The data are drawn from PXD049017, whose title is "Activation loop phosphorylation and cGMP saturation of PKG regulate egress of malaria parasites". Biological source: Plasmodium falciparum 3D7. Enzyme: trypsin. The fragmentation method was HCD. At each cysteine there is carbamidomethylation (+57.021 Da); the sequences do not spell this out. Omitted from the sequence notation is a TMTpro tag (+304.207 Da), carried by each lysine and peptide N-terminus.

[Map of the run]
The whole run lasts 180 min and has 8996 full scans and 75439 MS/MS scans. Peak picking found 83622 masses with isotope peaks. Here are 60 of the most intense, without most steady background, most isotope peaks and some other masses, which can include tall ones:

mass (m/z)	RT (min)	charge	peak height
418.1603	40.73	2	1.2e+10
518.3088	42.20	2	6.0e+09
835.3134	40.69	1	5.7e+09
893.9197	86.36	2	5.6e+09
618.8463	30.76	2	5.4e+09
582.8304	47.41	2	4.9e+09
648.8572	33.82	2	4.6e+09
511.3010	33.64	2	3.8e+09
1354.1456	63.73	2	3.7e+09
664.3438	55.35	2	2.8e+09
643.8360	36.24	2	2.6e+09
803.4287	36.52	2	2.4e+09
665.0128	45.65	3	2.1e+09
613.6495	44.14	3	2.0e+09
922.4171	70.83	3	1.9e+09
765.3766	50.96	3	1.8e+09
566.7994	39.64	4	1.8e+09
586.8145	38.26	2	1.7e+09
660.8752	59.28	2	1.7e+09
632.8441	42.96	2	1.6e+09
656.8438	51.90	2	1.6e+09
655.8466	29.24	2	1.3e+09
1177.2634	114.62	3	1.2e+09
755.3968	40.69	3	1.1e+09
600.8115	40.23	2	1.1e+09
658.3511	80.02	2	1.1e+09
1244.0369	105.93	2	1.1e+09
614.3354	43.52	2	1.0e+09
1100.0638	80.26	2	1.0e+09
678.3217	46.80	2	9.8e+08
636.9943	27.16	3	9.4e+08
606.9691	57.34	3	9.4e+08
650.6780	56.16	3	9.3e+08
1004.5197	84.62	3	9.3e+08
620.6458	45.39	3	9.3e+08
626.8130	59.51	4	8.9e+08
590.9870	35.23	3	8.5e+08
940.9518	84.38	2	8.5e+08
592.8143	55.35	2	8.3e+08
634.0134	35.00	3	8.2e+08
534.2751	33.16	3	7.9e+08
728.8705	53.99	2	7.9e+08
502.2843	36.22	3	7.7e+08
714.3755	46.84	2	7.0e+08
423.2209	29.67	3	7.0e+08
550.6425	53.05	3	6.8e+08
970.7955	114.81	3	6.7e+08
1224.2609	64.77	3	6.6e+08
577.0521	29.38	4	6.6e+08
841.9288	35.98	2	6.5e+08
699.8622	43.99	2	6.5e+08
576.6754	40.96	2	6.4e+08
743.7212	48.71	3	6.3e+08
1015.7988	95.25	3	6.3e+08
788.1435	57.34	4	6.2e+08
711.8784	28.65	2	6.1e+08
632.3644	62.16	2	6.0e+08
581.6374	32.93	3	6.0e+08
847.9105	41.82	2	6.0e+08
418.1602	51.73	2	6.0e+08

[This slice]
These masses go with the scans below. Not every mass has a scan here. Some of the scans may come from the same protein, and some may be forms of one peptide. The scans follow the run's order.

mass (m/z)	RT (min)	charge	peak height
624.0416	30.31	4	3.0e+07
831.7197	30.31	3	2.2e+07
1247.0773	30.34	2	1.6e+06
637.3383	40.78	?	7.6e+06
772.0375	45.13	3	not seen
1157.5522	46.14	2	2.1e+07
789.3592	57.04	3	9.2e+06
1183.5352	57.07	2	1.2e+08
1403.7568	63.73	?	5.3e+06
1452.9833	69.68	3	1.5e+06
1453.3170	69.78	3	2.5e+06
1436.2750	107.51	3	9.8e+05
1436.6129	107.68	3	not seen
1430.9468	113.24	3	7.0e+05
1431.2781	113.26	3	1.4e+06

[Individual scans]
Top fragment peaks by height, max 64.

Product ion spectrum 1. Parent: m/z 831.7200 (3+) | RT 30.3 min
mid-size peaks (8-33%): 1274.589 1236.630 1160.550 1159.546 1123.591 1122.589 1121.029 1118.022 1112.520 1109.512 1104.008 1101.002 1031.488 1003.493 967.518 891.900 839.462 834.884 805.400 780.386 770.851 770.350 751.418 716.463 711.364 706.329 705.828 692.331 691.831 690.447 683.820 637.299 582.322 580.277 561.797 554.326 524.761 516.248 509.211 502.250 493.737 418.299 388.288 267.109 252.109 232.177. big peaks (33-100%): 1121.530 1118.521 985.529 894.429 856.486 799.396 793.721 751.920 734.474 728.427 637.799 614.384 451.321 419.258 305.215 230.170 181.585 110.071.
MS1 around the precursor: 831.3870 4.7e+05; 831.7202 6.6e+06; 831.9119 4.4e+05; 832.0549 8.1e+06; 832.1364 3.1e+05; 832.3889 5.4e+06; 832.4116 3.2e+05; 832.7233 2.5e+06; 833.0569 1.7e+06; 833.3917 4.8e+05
Fragment ions: 451.321 is y(1) +K, 614.384 is y(2) +Y, 728.427 is y(3) +N, 856.486 is y(4) +Q, 985.529 is y(5) +E, 1122.589 is y(6) +H, 561.797 is y(6) 2+, 1236.630 is y(7) +N, 891.900 is y(11) 2+, 419.258 is b(1) +N, 582.322 is b(2) +Y, 711.364 is b(3) +E, 839.462 is y(4)-NH3, 967.518 is y(5)-H2O, 799.396 is y(10)-H2O 2+, 780.386 is b(4)-H3PO4, 894.429 is b(5)-H3PO4, 1031.488 is b(6)-H3PO4, 516.248 is b(6)-H3PO4 2+, 1159.546 is b(7)-H3PO4, 580.277 is b(7)-H3PO4 2+, 637.299 is b(8)-H3PO4 2+, 705.828 is b(9)-H3PO4 2+, 770.350 is b(10)-H3PO4 2+, 554.326 is a(2), 252.109 is internal-NH, 267.109 is internal-HE, 509.211 is internal-QNHE, 110.071 is imm(H), 305.215 is intact tag, 637.799 is b(8)-H3PO4 2+ isotope, 706.329 is b(9)-H3PO4 2+ isotope, 770.851 is b(10)-H3PO4 2+ isotope, 1123.591 is y(6) isotope, 1160.550 is b(7)-H3PO4 isotope
Peptide: NYES(+79.97)NHQNHEQNYK
Probability: 99%

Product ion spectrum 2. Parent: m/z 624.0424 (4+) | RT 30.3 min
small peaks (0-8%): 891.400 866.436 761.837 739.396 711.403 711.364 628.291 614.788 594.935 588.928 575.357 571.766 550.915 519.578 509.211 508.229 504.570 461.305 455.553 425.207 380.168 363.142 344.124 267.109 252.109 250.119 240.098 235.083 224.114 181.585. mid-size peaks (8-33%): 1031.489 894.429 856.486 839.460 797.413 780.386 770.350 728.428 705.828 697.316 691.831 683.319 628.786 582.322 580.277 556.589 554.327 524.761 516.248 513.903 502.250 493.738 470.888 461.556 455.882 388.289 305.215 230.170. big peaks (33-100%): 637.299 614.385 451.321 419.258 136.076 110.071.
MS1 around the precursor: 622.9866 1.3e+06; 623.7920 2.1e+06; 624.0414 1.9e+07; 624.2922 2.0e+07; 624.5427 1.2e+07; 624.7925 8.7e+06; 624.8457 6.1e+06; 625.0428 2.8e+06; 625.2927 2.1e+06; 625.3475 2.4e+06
The same neutral mass as scan 1, at another charge and at about the same time. Recurring here: scan 1's b(1), b(2), b(3), y(1), y(2), y(3) and y(4).
Fragment ions: 451.321 is y(1) +K, 614.385 is y(2) +Y, 728.428 is y(3) +N, 856.486 is y(4) +Q, 594.935 is y(11) 3+, 419.258 is b(1) +N, 582.322 is b(2) +Y, 711.364 is b(3) +E, 711.403 is y(3)-NH3, 839.460 is y(4)-NH3, 780.386 is b(4)-H3PO4, 894.429 is b(5)-H3PO4, 1031.489 is b(6)-H3PO4, 516.248 is b(6)-H3PO4 2+, 580.277 is b(7)-H3PO4 2+, 637.299 is b(8)-H3PO4 2+, 705.828 is b(9)-H3PO4 2+, 770.350 is b(10)-H3PO4 2+, 891.400 is b(12)-H3PO4 2+, 554.327 is a(2), 224.114 is internal-NH-CO, 252.109 is internal-NH, 267.109 is internal-HE, 380.168 is internal-NHQ, 509.211 is internal-QNHE, 110.071 is imm(H), 136.076 is imm(Y), 305.215 is intact tag
Peptide: NYES(+79.97)NHQNHEQNYK
Probability: 99%

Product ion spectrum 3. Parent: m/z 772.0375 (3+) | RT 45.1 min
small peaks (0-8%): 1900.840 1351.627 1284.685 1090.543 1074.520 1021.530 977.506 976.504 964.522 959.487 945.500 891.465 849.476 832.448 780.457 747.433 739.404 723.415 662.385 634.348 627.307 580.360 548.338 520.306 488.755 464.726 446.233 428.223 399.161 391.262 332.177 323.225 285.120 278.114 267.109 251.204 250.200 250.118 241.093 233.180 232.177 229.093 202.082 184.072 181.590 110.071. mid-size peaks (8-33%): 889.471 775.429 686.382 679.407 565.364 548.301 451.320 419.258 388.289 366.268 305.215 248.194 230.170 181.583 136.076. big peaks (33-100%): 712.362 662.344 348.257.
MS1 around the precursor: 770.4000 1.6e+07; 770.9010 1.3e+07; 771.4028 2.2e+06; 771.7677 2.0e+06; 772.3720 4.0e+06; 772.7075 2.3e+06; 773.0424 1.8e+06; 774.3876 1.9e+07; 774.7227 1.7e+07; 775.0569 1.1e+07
Fragment ions: 451.320 is y(1) +K, 565.364 is y(2) +N, 679.407 is y(3) +N, 780.457 is y(4) +T, 419.258 is b(1) +N, 548.301 is b(2) +E, 662.344 is b(3) +N, 775.429 is b(4) +I, 889.471 is b(5) +N, 976.504 is b(6) +S, 1090.543 is b(7) +N, 548.338 is y(2)-NH3, 662.385 is y(3)-NH3, 849.476 is y(5)-H3PO4, 391.262 is a(1), 520.306 is a(2), 634.348 is a(3), 747.433 is a(4), 136.076 is imm(Y), 305.215 is intact tag, 977.506 is b(6) isotope
Peptide: NENINSNYNS(+79.97)TNNK
Probability: 95%

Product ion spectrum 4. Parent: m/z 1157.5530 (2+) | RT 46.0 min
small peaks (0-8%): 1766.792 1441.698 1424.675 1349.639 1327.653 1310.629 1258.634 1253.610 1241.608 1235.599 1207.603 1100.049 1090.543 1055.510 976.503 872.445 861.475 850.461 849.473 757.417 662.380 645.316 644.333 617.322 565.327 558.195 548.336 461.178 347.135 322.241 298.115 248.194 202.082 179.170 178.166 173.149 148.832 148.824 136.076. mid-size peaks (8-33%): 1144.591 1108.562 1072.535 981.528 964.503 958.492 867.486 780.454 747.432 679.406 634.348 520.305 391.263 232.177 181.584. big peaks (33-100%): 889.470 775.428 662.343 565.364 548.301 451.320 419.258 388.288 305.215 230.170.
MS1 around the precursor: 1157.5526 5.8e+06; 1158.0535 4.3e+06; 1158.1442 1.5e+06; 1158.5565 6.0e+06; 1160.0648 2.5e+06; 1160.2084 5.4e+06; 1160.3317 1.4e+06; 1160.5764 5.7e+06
The same neutral mass as scan 3, in a different charge state. A modification may sit on another residue here, which would move the fragments between the two sites. Recurring here: that scan's b(2), b(3), b(4), b(5), y(1), y(2), y(3) and y(4).
Fragment ions: 451.320 is y(1) +K, 565.364 is y(2) +N, 679.406 is y(3) +N, 780.454 is y(4) +T, 867.486 is y(5) +S, 981.528 is y(6) +N, 1144.591 is y(7) +Y, 1258.634 is y(8) +N, 1766.792 is y(12), 419.258 is b(1) +N, 548.301 is b(2) +E, 662.343 is b(3) +N, 775.428 is b(4) +I, 889.470 is b(5) +N, 548.336 is y(2)-NH3, 662.380 is y(3)-NH3, 849.473 is y(5)-H2O, 850.461 is y(5)-NH3, 964.503 is y(6)-NH3, 1241.608 is y(8)-NH3, 1327.653 is y(9)-H3PO4, 1441.698 is y(10)-H3PO4, 644.333 is b(3)-H2O, 645.316 is b(3)-NH3, 757.417 is b(4)-H2O, 872.445 is b(5)-NH3, 958.492 is b(6)-H3PO4, 1072.535 is b(7)-H3PO4, 1235.599 is b(8)-H3PO4, 1349.639 is b(9)-H3PO4, 391.263 is a(1), 520.305 is a(2), 634.348 is a(3), 747.432 is a(4), 861.475 is a(5), 1108.562 is p-H3PO4 2+, 202.082 is internal-NS, 136.076 is imm(Y), 305.215 is intact tag
Peptide: NENINS(+79.97)NYNSTNNK
Probability: 99%

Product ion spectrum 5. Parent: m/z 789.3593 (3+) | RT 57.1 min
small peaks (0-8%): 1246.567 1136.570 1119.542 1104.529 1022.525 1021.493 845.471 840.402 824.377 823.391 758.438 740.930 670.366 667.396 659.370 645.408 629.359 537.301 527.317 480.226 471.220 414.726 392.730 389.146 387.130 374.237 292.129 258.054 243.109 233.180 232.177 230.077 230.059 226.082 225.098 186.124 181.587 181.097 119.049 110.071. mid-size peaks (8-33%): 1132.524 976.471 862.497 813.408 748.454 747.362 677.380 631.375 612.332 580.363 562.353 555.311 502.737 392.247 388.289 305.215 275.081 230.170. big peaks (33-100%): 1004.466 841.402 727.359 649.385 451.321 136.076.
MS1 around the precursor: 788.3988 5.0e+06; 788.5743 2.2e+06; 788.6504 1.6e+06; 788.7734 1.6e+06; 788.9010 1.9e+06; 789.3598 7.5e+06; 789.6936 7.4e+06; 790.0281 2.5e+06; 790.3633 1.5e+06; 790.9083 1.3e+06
Fragment ions: 451.321 is y(1) +K, 580.363 is y(2) +E, 747.362 is y(3) +S(+79.97), 392.247 is b(1) +S, 555.311 is b(2) +Y, 612.332 is b(3) +G, 727.359 is b(4) +D, 841.402 is b(5) +N, 1004.466 is b(6) +Y, 1132.524 is b(7) +Q, 1246.567 is b(8) +N, 562.353 is y(2)-H2O, 649.385 is y(3)-H3PO4, 748.454 is y(4)-H3PO4, 862.497 is y(5)-H3PO4, 1022.525 is y(6)-H3PO4, 1136.570 is y(7)-H3PO4, 537.301 is b(2)-H2O, 823.391 is b(5)-H2O, 824.377 is b(5)-NH3, 527.317 is a(2), 813.408 is a(5), 976.471 is a(6), 1104.529 is a(7), 230.077 is internal-DN, 243.109 is internal-QN, 275.081 is internal-NC, 292.129 is internal-YQ, 136.076 is imm(Y), 305.215 is intact tag
Peptide: SYGDNYQNCNVS(+79.97)EK
Probability: 99%

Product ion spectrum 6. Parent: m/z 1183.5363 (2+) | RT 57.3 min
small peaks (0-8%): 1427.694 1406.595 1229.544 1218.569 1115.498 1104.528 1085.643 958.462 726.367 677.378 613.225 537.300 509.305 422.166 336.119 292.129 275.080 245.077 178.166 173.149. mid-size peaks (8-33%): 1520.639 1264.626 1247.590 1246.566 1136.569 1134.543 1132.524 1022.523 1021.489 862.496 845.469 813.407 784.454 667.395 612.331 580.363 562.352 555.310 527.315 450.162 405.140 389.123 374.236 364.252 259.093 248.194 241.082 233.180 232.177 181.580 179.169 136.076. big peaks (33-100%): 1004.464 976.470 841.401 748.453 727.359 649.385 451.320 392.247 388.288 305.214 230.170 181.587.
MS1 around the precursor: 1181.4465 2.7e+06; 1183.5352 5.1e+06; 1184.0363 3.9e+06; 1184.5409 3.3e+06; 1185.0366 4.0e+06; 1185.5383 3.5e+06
Same neutral mass as scan 5, at another charge and at about the same time. The peaks in common include scan 5's b(3), b(4), b(5), b(6), b(7), b(8), y(1) and y(2).
Fragment ions: 451.320 is y(1) +K, 580.363 is y(2) +E, 392.247 is b(1) +S, 555.310 is b(2) +Y, 612.331 is b(3) +G, 727.359 is b(4) +D, 841.401 is b(5) +N, 1004.464 is b(6) +Y, 1132.524 is b(7) +Q, 1246.566 is b(8) +N, 1406.595 is b(9) +C, 1520.639 is b(10) +N, 562.352 is y(2)-H2O, 649.385 is y(3)-H3PO4, 748.453 is y(4)-H3PO4, 862.496 is y(5)-H3PO4, 1022.523 is y(6)-H3PO4, 1136.569 is y(7)-H3PO4, 1264.626 is y(8)-H3PO4, 1427.694 is y(9)-H3PO4, 537.300 is b(2)-H2O, 1115.498 is b(7)-NH3, 1229.544 is b(8)-NH3, 364.252 is a(1), 527.315 is a(2), 813.407 is a(5), 976.470 is a(6), 1104.528 is a(7), 1218.569 is a(8), 1134.543 is p-H3PO4 2+, 275.080 is internal-NC, 292.129 is internal-YQ, 336.119 is internal-YGD, 389.123 is internal-NCN, 450.162 is internal-YGDN, 136.076 is imm(Y), 305.214 is intact tag
Peptide: SYGDNYQNCNVS(+79.97)EK
Probability: 99%

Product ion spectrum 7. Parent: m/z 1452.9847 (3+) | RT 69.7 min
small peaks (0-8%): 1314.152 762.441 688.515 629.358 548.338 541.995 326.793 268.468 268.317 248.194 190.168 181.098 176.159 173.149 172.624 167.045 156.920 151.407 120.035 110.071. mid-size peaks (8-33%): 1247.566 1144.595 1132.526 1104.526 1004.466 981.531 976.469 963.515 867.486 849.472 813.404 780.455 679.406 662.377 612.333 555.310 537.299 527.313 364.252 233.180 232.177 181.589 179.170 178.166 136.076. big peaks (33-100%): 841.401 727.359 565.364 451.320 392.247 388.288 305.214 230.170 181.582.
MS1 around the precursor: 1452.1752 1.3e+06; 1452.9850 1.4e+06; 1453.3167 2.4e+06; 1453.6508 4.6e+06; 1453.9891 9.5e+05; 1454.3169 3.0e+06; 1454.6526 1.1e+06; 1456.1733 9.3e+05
Against scan 6, the neutral mass is about 1990.87 Da heavier. Recurring here: scan 6's b(1), b(2), b(3), b(4), b(5), b(6), b(7) and y(1).
Fragment ions: 451.320 is y(1) +K, 565.364 is y(2) +N, 679.406 is y(3) +N, 780.455 is y(4) +T, 867.486 is y(5) +S, 981.531 is y(6) +N, 1144.595 is y(7) +Y, 392.247 is b(1) +S, 555.310 is b(2) +Y, 612.333 is b(3) +G, 727.359 is b(4) +D, 841.401 is b(5) +N, 1004.466 is b(6) +Y, 1132.526 is b(7) +Q, 548.338 is y(2)-NH3, 662.377 is y(3)-NH3, 762.441 is y(4)-H2O, 849.472 is y(5)-H2O, 963.515 is y(6)-H2O, 537.299 is b(2)-H2O, 364.252 is a(1), 527.313 is a(2), 813.404 is a(5), 976.469 is a(6), 1104.526 is a(7), 136.076 is imm(Y), 305.214 is intact tag
Peptide: SYGDNYQNCNVS(+79.97)EKNENINS(+79.97)NYNSTNNK
Probability: 90%

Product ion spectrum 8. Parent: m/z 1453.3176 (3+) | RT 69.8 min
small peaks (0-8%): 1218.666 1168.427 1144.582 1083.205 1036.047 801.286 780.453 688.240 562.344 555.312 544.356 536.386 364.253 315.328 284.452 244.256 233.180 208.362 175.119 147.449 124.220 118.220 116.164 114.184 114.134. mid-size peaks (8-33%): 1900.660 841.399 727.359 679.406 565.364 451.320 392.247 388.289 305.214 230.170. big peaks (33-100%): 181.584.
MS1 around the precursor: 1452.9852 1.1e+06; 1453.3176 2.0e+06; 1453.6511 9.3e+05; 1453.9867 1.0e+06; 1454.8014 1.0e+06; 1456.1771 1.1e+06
Fragment ions: 451.320 is y(1) +K, 565.364 is y(2) +N, 679.406 is y(3) +N, 780.453 is y(4) +T, 1144.582 is y(7) +YNS, 392.247 is b(1) +S, 555.312 is b(2) +Y, 727.359 is b(4) +GD, 841.399 is b(5) +N, 364.253 is a(1), 305.214 is intact tag
Peptide: SYGDNYQNCNVS(+79.97)EKNENINS(+79.97)NYNSTNNK with an M+1 precursor
Probability: 30%
Alternative assignments: SYGDNY(+79.97)QNCNVSEKNENINS(+79.97)NYNSTNNK with an M+1 precursor [15%]; SYGDNY(+79.97)QNCNVS(+79.97)EKNENINSNYNSTNNK with an M+1 precursor [10%]; SYGDNYQNCNVSEKNENINS(+79.97)NYNS(+79.97)TNNK with an M+1 precursor [5%]; something unlisted [40%]
The peaks do not settle the modification site.

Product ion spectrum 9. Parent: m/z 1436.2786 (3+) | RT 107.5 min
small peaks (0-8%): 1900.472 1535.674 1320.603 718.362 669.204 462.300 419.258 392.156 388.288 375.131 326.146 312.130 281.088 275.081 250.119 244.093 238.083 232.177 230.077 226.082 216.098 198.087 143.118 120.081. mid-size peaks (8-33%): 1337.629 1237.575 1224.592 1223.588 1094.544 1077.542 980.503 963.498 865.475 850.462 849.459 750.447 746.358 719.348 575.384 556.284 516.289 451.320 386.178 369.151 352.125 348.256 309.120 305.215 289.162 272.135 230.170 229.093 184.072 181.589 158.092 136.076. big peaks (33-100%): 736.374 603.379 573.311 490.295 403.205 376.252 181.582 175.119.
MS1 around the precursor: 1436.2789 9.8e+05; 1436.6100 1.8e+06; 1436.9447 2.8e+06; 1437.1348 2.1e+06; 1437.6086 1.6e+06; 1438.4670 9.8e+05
Fragment ions: 175.119 is y(1) +R, 289.162 is y(2) +N, 403.205 is y(3) +N, 516.289 is y(4) +I, 573.311 is y(5) +G, 736.374 is y(6) +Y, 849.459 is y(7) +L, 963.498 is y(8) +N, 1077.542 is y(9) +N, 1237.575 is y(10) +C, 376.252 is b(1) +A, 490.295 is b(2) +N, 603.379 is b(3) +I, 750.447 is b(4) +F, 865.475 is b(5) +D, 980.503 is b(6) +D, 1094.544 is b(7) +N, 1223.588 is b(8) +E, 1337.629 is b(9) +N, 158.092 is y(1)-NH3, 272.135 is y(2)-NH3, 386.178 is y(3)-NH3, 556.284 is y(5)-NH3, 719.348 is y(6)-NH3, 1320.603 is b(9)-NH3, 348.256 is a(1), 462.300 is a(2), 575.384 is a(3), 198.087 is internal-NT-H2O, 216.098 is internal-NT, 226.082 is internal-NE-H2O, 229.093 is internal-NN, 230.077 is internal-DN, 244.093 is internal-NE, 275.081 is internal-NC, 392.156 is internal-NNY, 120.081 is imm(F), 136.076 is imm(Y), 305.215 is intact tag, 850.462 is y(7) isotope, 1224.592 is b(8) isotope
Peptide: ANIFDDNENM(+15.99)QNTNNYIDNNS(+79.97)NNCNNLYGINNR
Probability: 45%
Alternative assignments: ANIFDDNENM(+15.99)QNT(+79.97)NNYIDNNSNNCNNLYGINNR [45%]; ANIFDDNENM(+15.99)QNTNNY(+79.97)IDNNSNNCNNLYGINNR [5%]
The peaks do not settle the modification site.

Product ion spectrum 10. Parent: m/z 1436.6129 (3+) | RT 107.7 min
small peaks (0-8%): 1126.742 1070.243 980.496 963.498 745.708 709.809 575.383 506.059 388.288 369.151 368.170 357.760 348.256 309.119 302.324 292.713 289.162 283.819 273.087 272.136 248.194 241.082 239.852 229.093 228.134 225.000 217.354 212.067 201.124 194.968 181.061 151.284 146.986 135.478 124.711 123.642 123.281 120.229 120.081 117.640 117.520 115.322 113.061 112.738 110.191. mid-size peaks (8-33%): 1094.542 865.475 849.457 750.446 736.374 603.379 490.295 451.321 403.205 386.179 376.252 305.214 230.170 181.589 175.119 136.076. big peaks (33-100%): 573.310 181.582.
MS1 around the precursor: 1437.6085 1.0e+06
Fragment ions: 175.119 is y(1) +R, 289.162 is y(2) +N, 403.205 is y(3) +N, 573.310 is y(5) +GI, 736.374 is y(6) +Y, 849.457 is y(7) +L, 963.498 is y(8) +N, 376.252 is b(1) +A, 490.295 is b(2) +N, 603.379 is b(3) +I, 750.446 is b(4) +F, 865.475 is b(5) +D, 980.496 is b(6) +D, 1094.542 is b(7) +N, 272.136 is y(2)-NH3, 386.179 is y(3)-NH3, 348.256 is a(1), 575.383 is a(3), 228.134 is internal-NI, 229.093 is internal-NN, 120.081 is imm(F), 136.076 is imm(Y), 305.214 is intact tag
Peptide: ANIFDDNENM(+15.99)QNTNNYIDNNS(+79.97)NNCNNLYGINNR with an M+1 precursor
Probability: 60%
Alternative assignments: ANIFDDNENM(+15.99)QNT(+79.97)NNYIDNNSNNCNNLYGINNR with an M+1 precursor [15%]; ANIFDDNENM(+15.99)QNTNNY(+79.97)IDNNSNNCNNLYGINNR with an M+1 precursor [10%]; something unlisted [15%]
The peaks do not settle the modification site.

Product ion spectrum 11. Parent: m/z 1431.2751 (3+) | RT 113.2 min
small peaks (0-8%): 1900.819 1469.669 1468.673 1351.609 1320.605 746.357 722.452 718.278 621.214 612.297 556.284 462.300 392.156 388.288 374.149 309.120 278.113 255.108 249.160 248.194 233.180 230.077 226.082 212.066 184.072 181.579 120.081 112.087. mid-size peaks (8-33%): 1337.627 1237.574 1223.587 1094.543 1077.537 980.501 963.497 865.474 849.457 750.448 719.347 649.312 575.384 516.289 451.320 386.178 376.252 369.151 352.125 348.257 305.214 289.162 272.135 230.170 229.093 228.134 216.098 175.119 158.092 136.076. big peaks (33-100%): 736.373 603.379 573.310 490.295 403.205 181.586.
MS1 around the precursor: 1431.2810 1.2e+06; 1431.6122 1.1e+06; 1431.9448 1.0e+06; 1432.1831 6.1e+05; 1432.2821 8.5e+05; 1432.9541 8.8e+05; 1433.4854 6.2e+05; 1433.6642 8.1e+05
Fragment ions: 175.119 is y(1) +R, 289.162 is y(2) +N, 403.205 is y(3) +N, 516.289 is y(4) +I, 573.310 is y(5) +G, 736.373 is y(6) +Y, 849.457 is y(7) +L, 963.497 is y(8) +N, 1077.537 is y(9) +N, 1237.574 is y(10) +C, 1351.609 is y(11) +N, 376.252 is b(1) +A, 490.295 is b(2) +N, 603.379 is b(3) +I, 750.448 is b(4) +F, 865.474 is b(5) +D, 980.501 is b(6) +D, 1094.543 is b(7) +N, 1223.587 is b(8) +E, 1337.627 is b(9) +N, 1468.673 is b(10) +M, 158.092 is y(1)-NH3, 272.135 is y(2)-NH3, 386.178 is y(3)-NH3, 556.284 is y(5)-NH3, 719.347 is y(6)-NH3, 1320.605 is b(9)-NH3, 348.257 is a(1), 462.300 is a(2), 575.384 is a(3), 722.452 is a(4), 216.098 is internal-NT, 228.134 is internal-NI, 229.093 is internal-NN, 230.077 is internal-DN, 278.113 is internal-NY, 374.149 is internal-NMQ, 392.156 is internal-NNY, 112.087 is imm(R-NH3), 120.081 is imm(F), 136.076 is imm(Y), 305.214 is intact tag, 1469.669 is b(10) isotope
Peptide: ANIFDDNENMQNTNNYIDNNS(+79.97)NNCNNLYGINNR with an M+1 precursor
Probability: 50%
Alternative assignments: ANIFDDNENMQNT(+79.97)NNYIDNNSNNCNNLYGINNR with an M+1 precursor [20%]; something unlisted [30%]
The peaks do not settle the modification site.

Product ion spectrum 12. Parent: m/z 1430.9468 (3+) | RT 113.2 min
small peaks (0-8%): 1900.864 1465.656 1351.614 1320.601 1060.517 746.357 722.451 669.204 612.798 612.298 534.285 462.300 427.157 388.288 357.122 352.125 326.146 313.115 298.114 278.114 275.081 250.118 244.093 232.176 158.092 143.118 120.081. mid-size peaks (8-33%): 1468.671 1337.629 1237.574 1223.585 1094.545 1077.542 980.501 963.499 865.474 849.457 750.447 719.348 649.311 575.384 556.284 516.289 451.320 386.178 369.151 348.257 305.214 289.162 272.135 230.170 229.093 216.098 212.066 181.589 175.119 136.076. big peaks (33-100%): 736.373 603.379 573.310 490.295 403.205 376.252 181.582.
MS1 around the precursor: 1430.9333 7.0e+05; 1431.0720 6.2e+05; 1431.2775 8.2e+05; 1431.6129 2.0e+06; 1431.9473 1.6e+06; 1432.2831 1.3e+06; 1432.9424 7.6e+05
Fragment ions: 175.119 is y(1) +R, 289.162 is y(2) +N, 403.205 is y(3) +N, 516.289 is y(4) +I, 573.310 is y(5) +G, 736.373 is y(6) +Y, 849.457 is y(7) +L, 963.499 is y(8) +N, 1077.542 is y(9) +N, 1237.574 is y(10) +C, 1351.614 is y(11) +N, 1465.656 is y(12) +N, 376.252 is b(1) +A, 490.295 is b(2) +N, 603.379 is b(3) +I, 750.447 is b(4) +F, 865.474 is b(5) +D, 980.501 is b(6) +D, 1094.545 is b(7) +N, 1223.585 is b(8) +E, 1337.629 is b(9) +N, 1468.671 is b(10) +M, 158.092 is y(1)-NH3, 272.135 is y(2)-NH3, 386.178 is y(3)-NH3, 556.284 is y(5)-NH3, 719.348 is y(6)-NH3, 1060.517 is y(9)-NH3, 1320.601 is b(9)-NH3, 348.257 is a(1), 462.300 is a(2), 575.384 is a(3), 722.451 is a(4), 216.098 is internal-NT, 229.093 is internal-NN, 244.093 is internal-NE, 250.118 is internal-NY-CO, 275.081 is internal-NC, 278.114 is internal-NY, 120.081 is imm(F), 136.076 is imm(Y), 305.214 is intact tag
Peptide: ANIFDDNENMQNTNNYIDNNS(+79.97)NNCNNLYGINNR
Probability: 70%
Alternative assignments: ANIFDDNENMQNT(+79.97)NNYIDNNSNNCNNLYGINNR [25%]
The peaks do not settle the modification site.

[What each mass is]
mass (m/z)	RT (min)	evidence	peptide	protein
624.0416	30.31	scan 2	NYES(+79.97)NHQNHEQNYK	Copper-transporting ATPase (Q8I3A0)
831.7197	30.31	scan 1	NYES(+79.97)NHQNHEQNYK	Copper-transporting ATPase (Q8I3A0)
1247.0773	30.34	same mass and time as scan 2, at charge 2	NYES(+79.97)NHQNHEQNYK	Copper-transporting ATPase (Q8I3A0)
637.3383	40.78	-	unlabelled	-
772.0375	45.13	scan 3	NENINSNYNS(+79.97)TNNK	Copper-transporting ATPase (Q8I3A0)
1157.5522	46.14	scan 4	NENINS(+79.97)NYNSTNNK	Copper-transporting ATPase (Q8I3A0)
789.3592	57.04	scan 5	SYGDNYQNCNVS(+79.97)EK	Copper-transporting ATPase (Q8I3A0)
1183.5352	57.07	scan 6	SYGDNYQNCNVS(+79.97)EK	Copper-transporting ATPase (Q8I3A0)
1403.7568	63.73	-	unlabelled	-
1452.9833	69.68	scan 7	SYGDNYQNCNVS(+79.97)EKNENINS(+79.97)NYNSTNNK	Copper-transporting ATPase (Q8I3A0)
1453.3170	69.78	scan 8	SYGDNYQNCNVS(+79.97)EKNENINS(+79.97)NYNSTNNK with an M+1 precursor (only a guess)	Copper-transporting ATPase (Q8I3A0), if the peptide is right
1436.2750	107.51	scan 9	ANIFDDNENM(+15.99)QNTNNYIDNNS(+79.97)NNCNNLYGINNR (site uncertain)	Copper-transporting ATPase (Q8I3A0)
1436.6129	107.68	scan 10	ANIFDDNENM(+15.99)QNTNNYIDNNS(+79.97)NNCNNLYGINNR with an M+1 precursor (site uncertain)	Copper-transporting ATPase (Q8I3A0)
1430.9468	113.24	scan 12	ANIFDDNENMQNTNNYIDNNS(+79.97)NNCNNLYGINNR (site uncertain)	Copper-transporting ATPase (Q8I3A0)
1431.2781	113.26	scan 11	ANIFDDNENMQNTNNYIDNNS(+79.97)NNCNNLYGINNR with an M+1 precursor (uncertain)	Copper-transporting ATPase (Q8I3A0), if the peptide is right

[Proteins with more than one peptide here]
- Scans 1, 2, 3, 4, 5, 6, 7, 9, 10 and 12: 5 peptides of Copper-transporting ATPase (PF3D7_0904900, Q8I3A0). These scans cover residues 96-128 and 227-268 of its 2568 residues. Scans 8 and 11 may belong here too.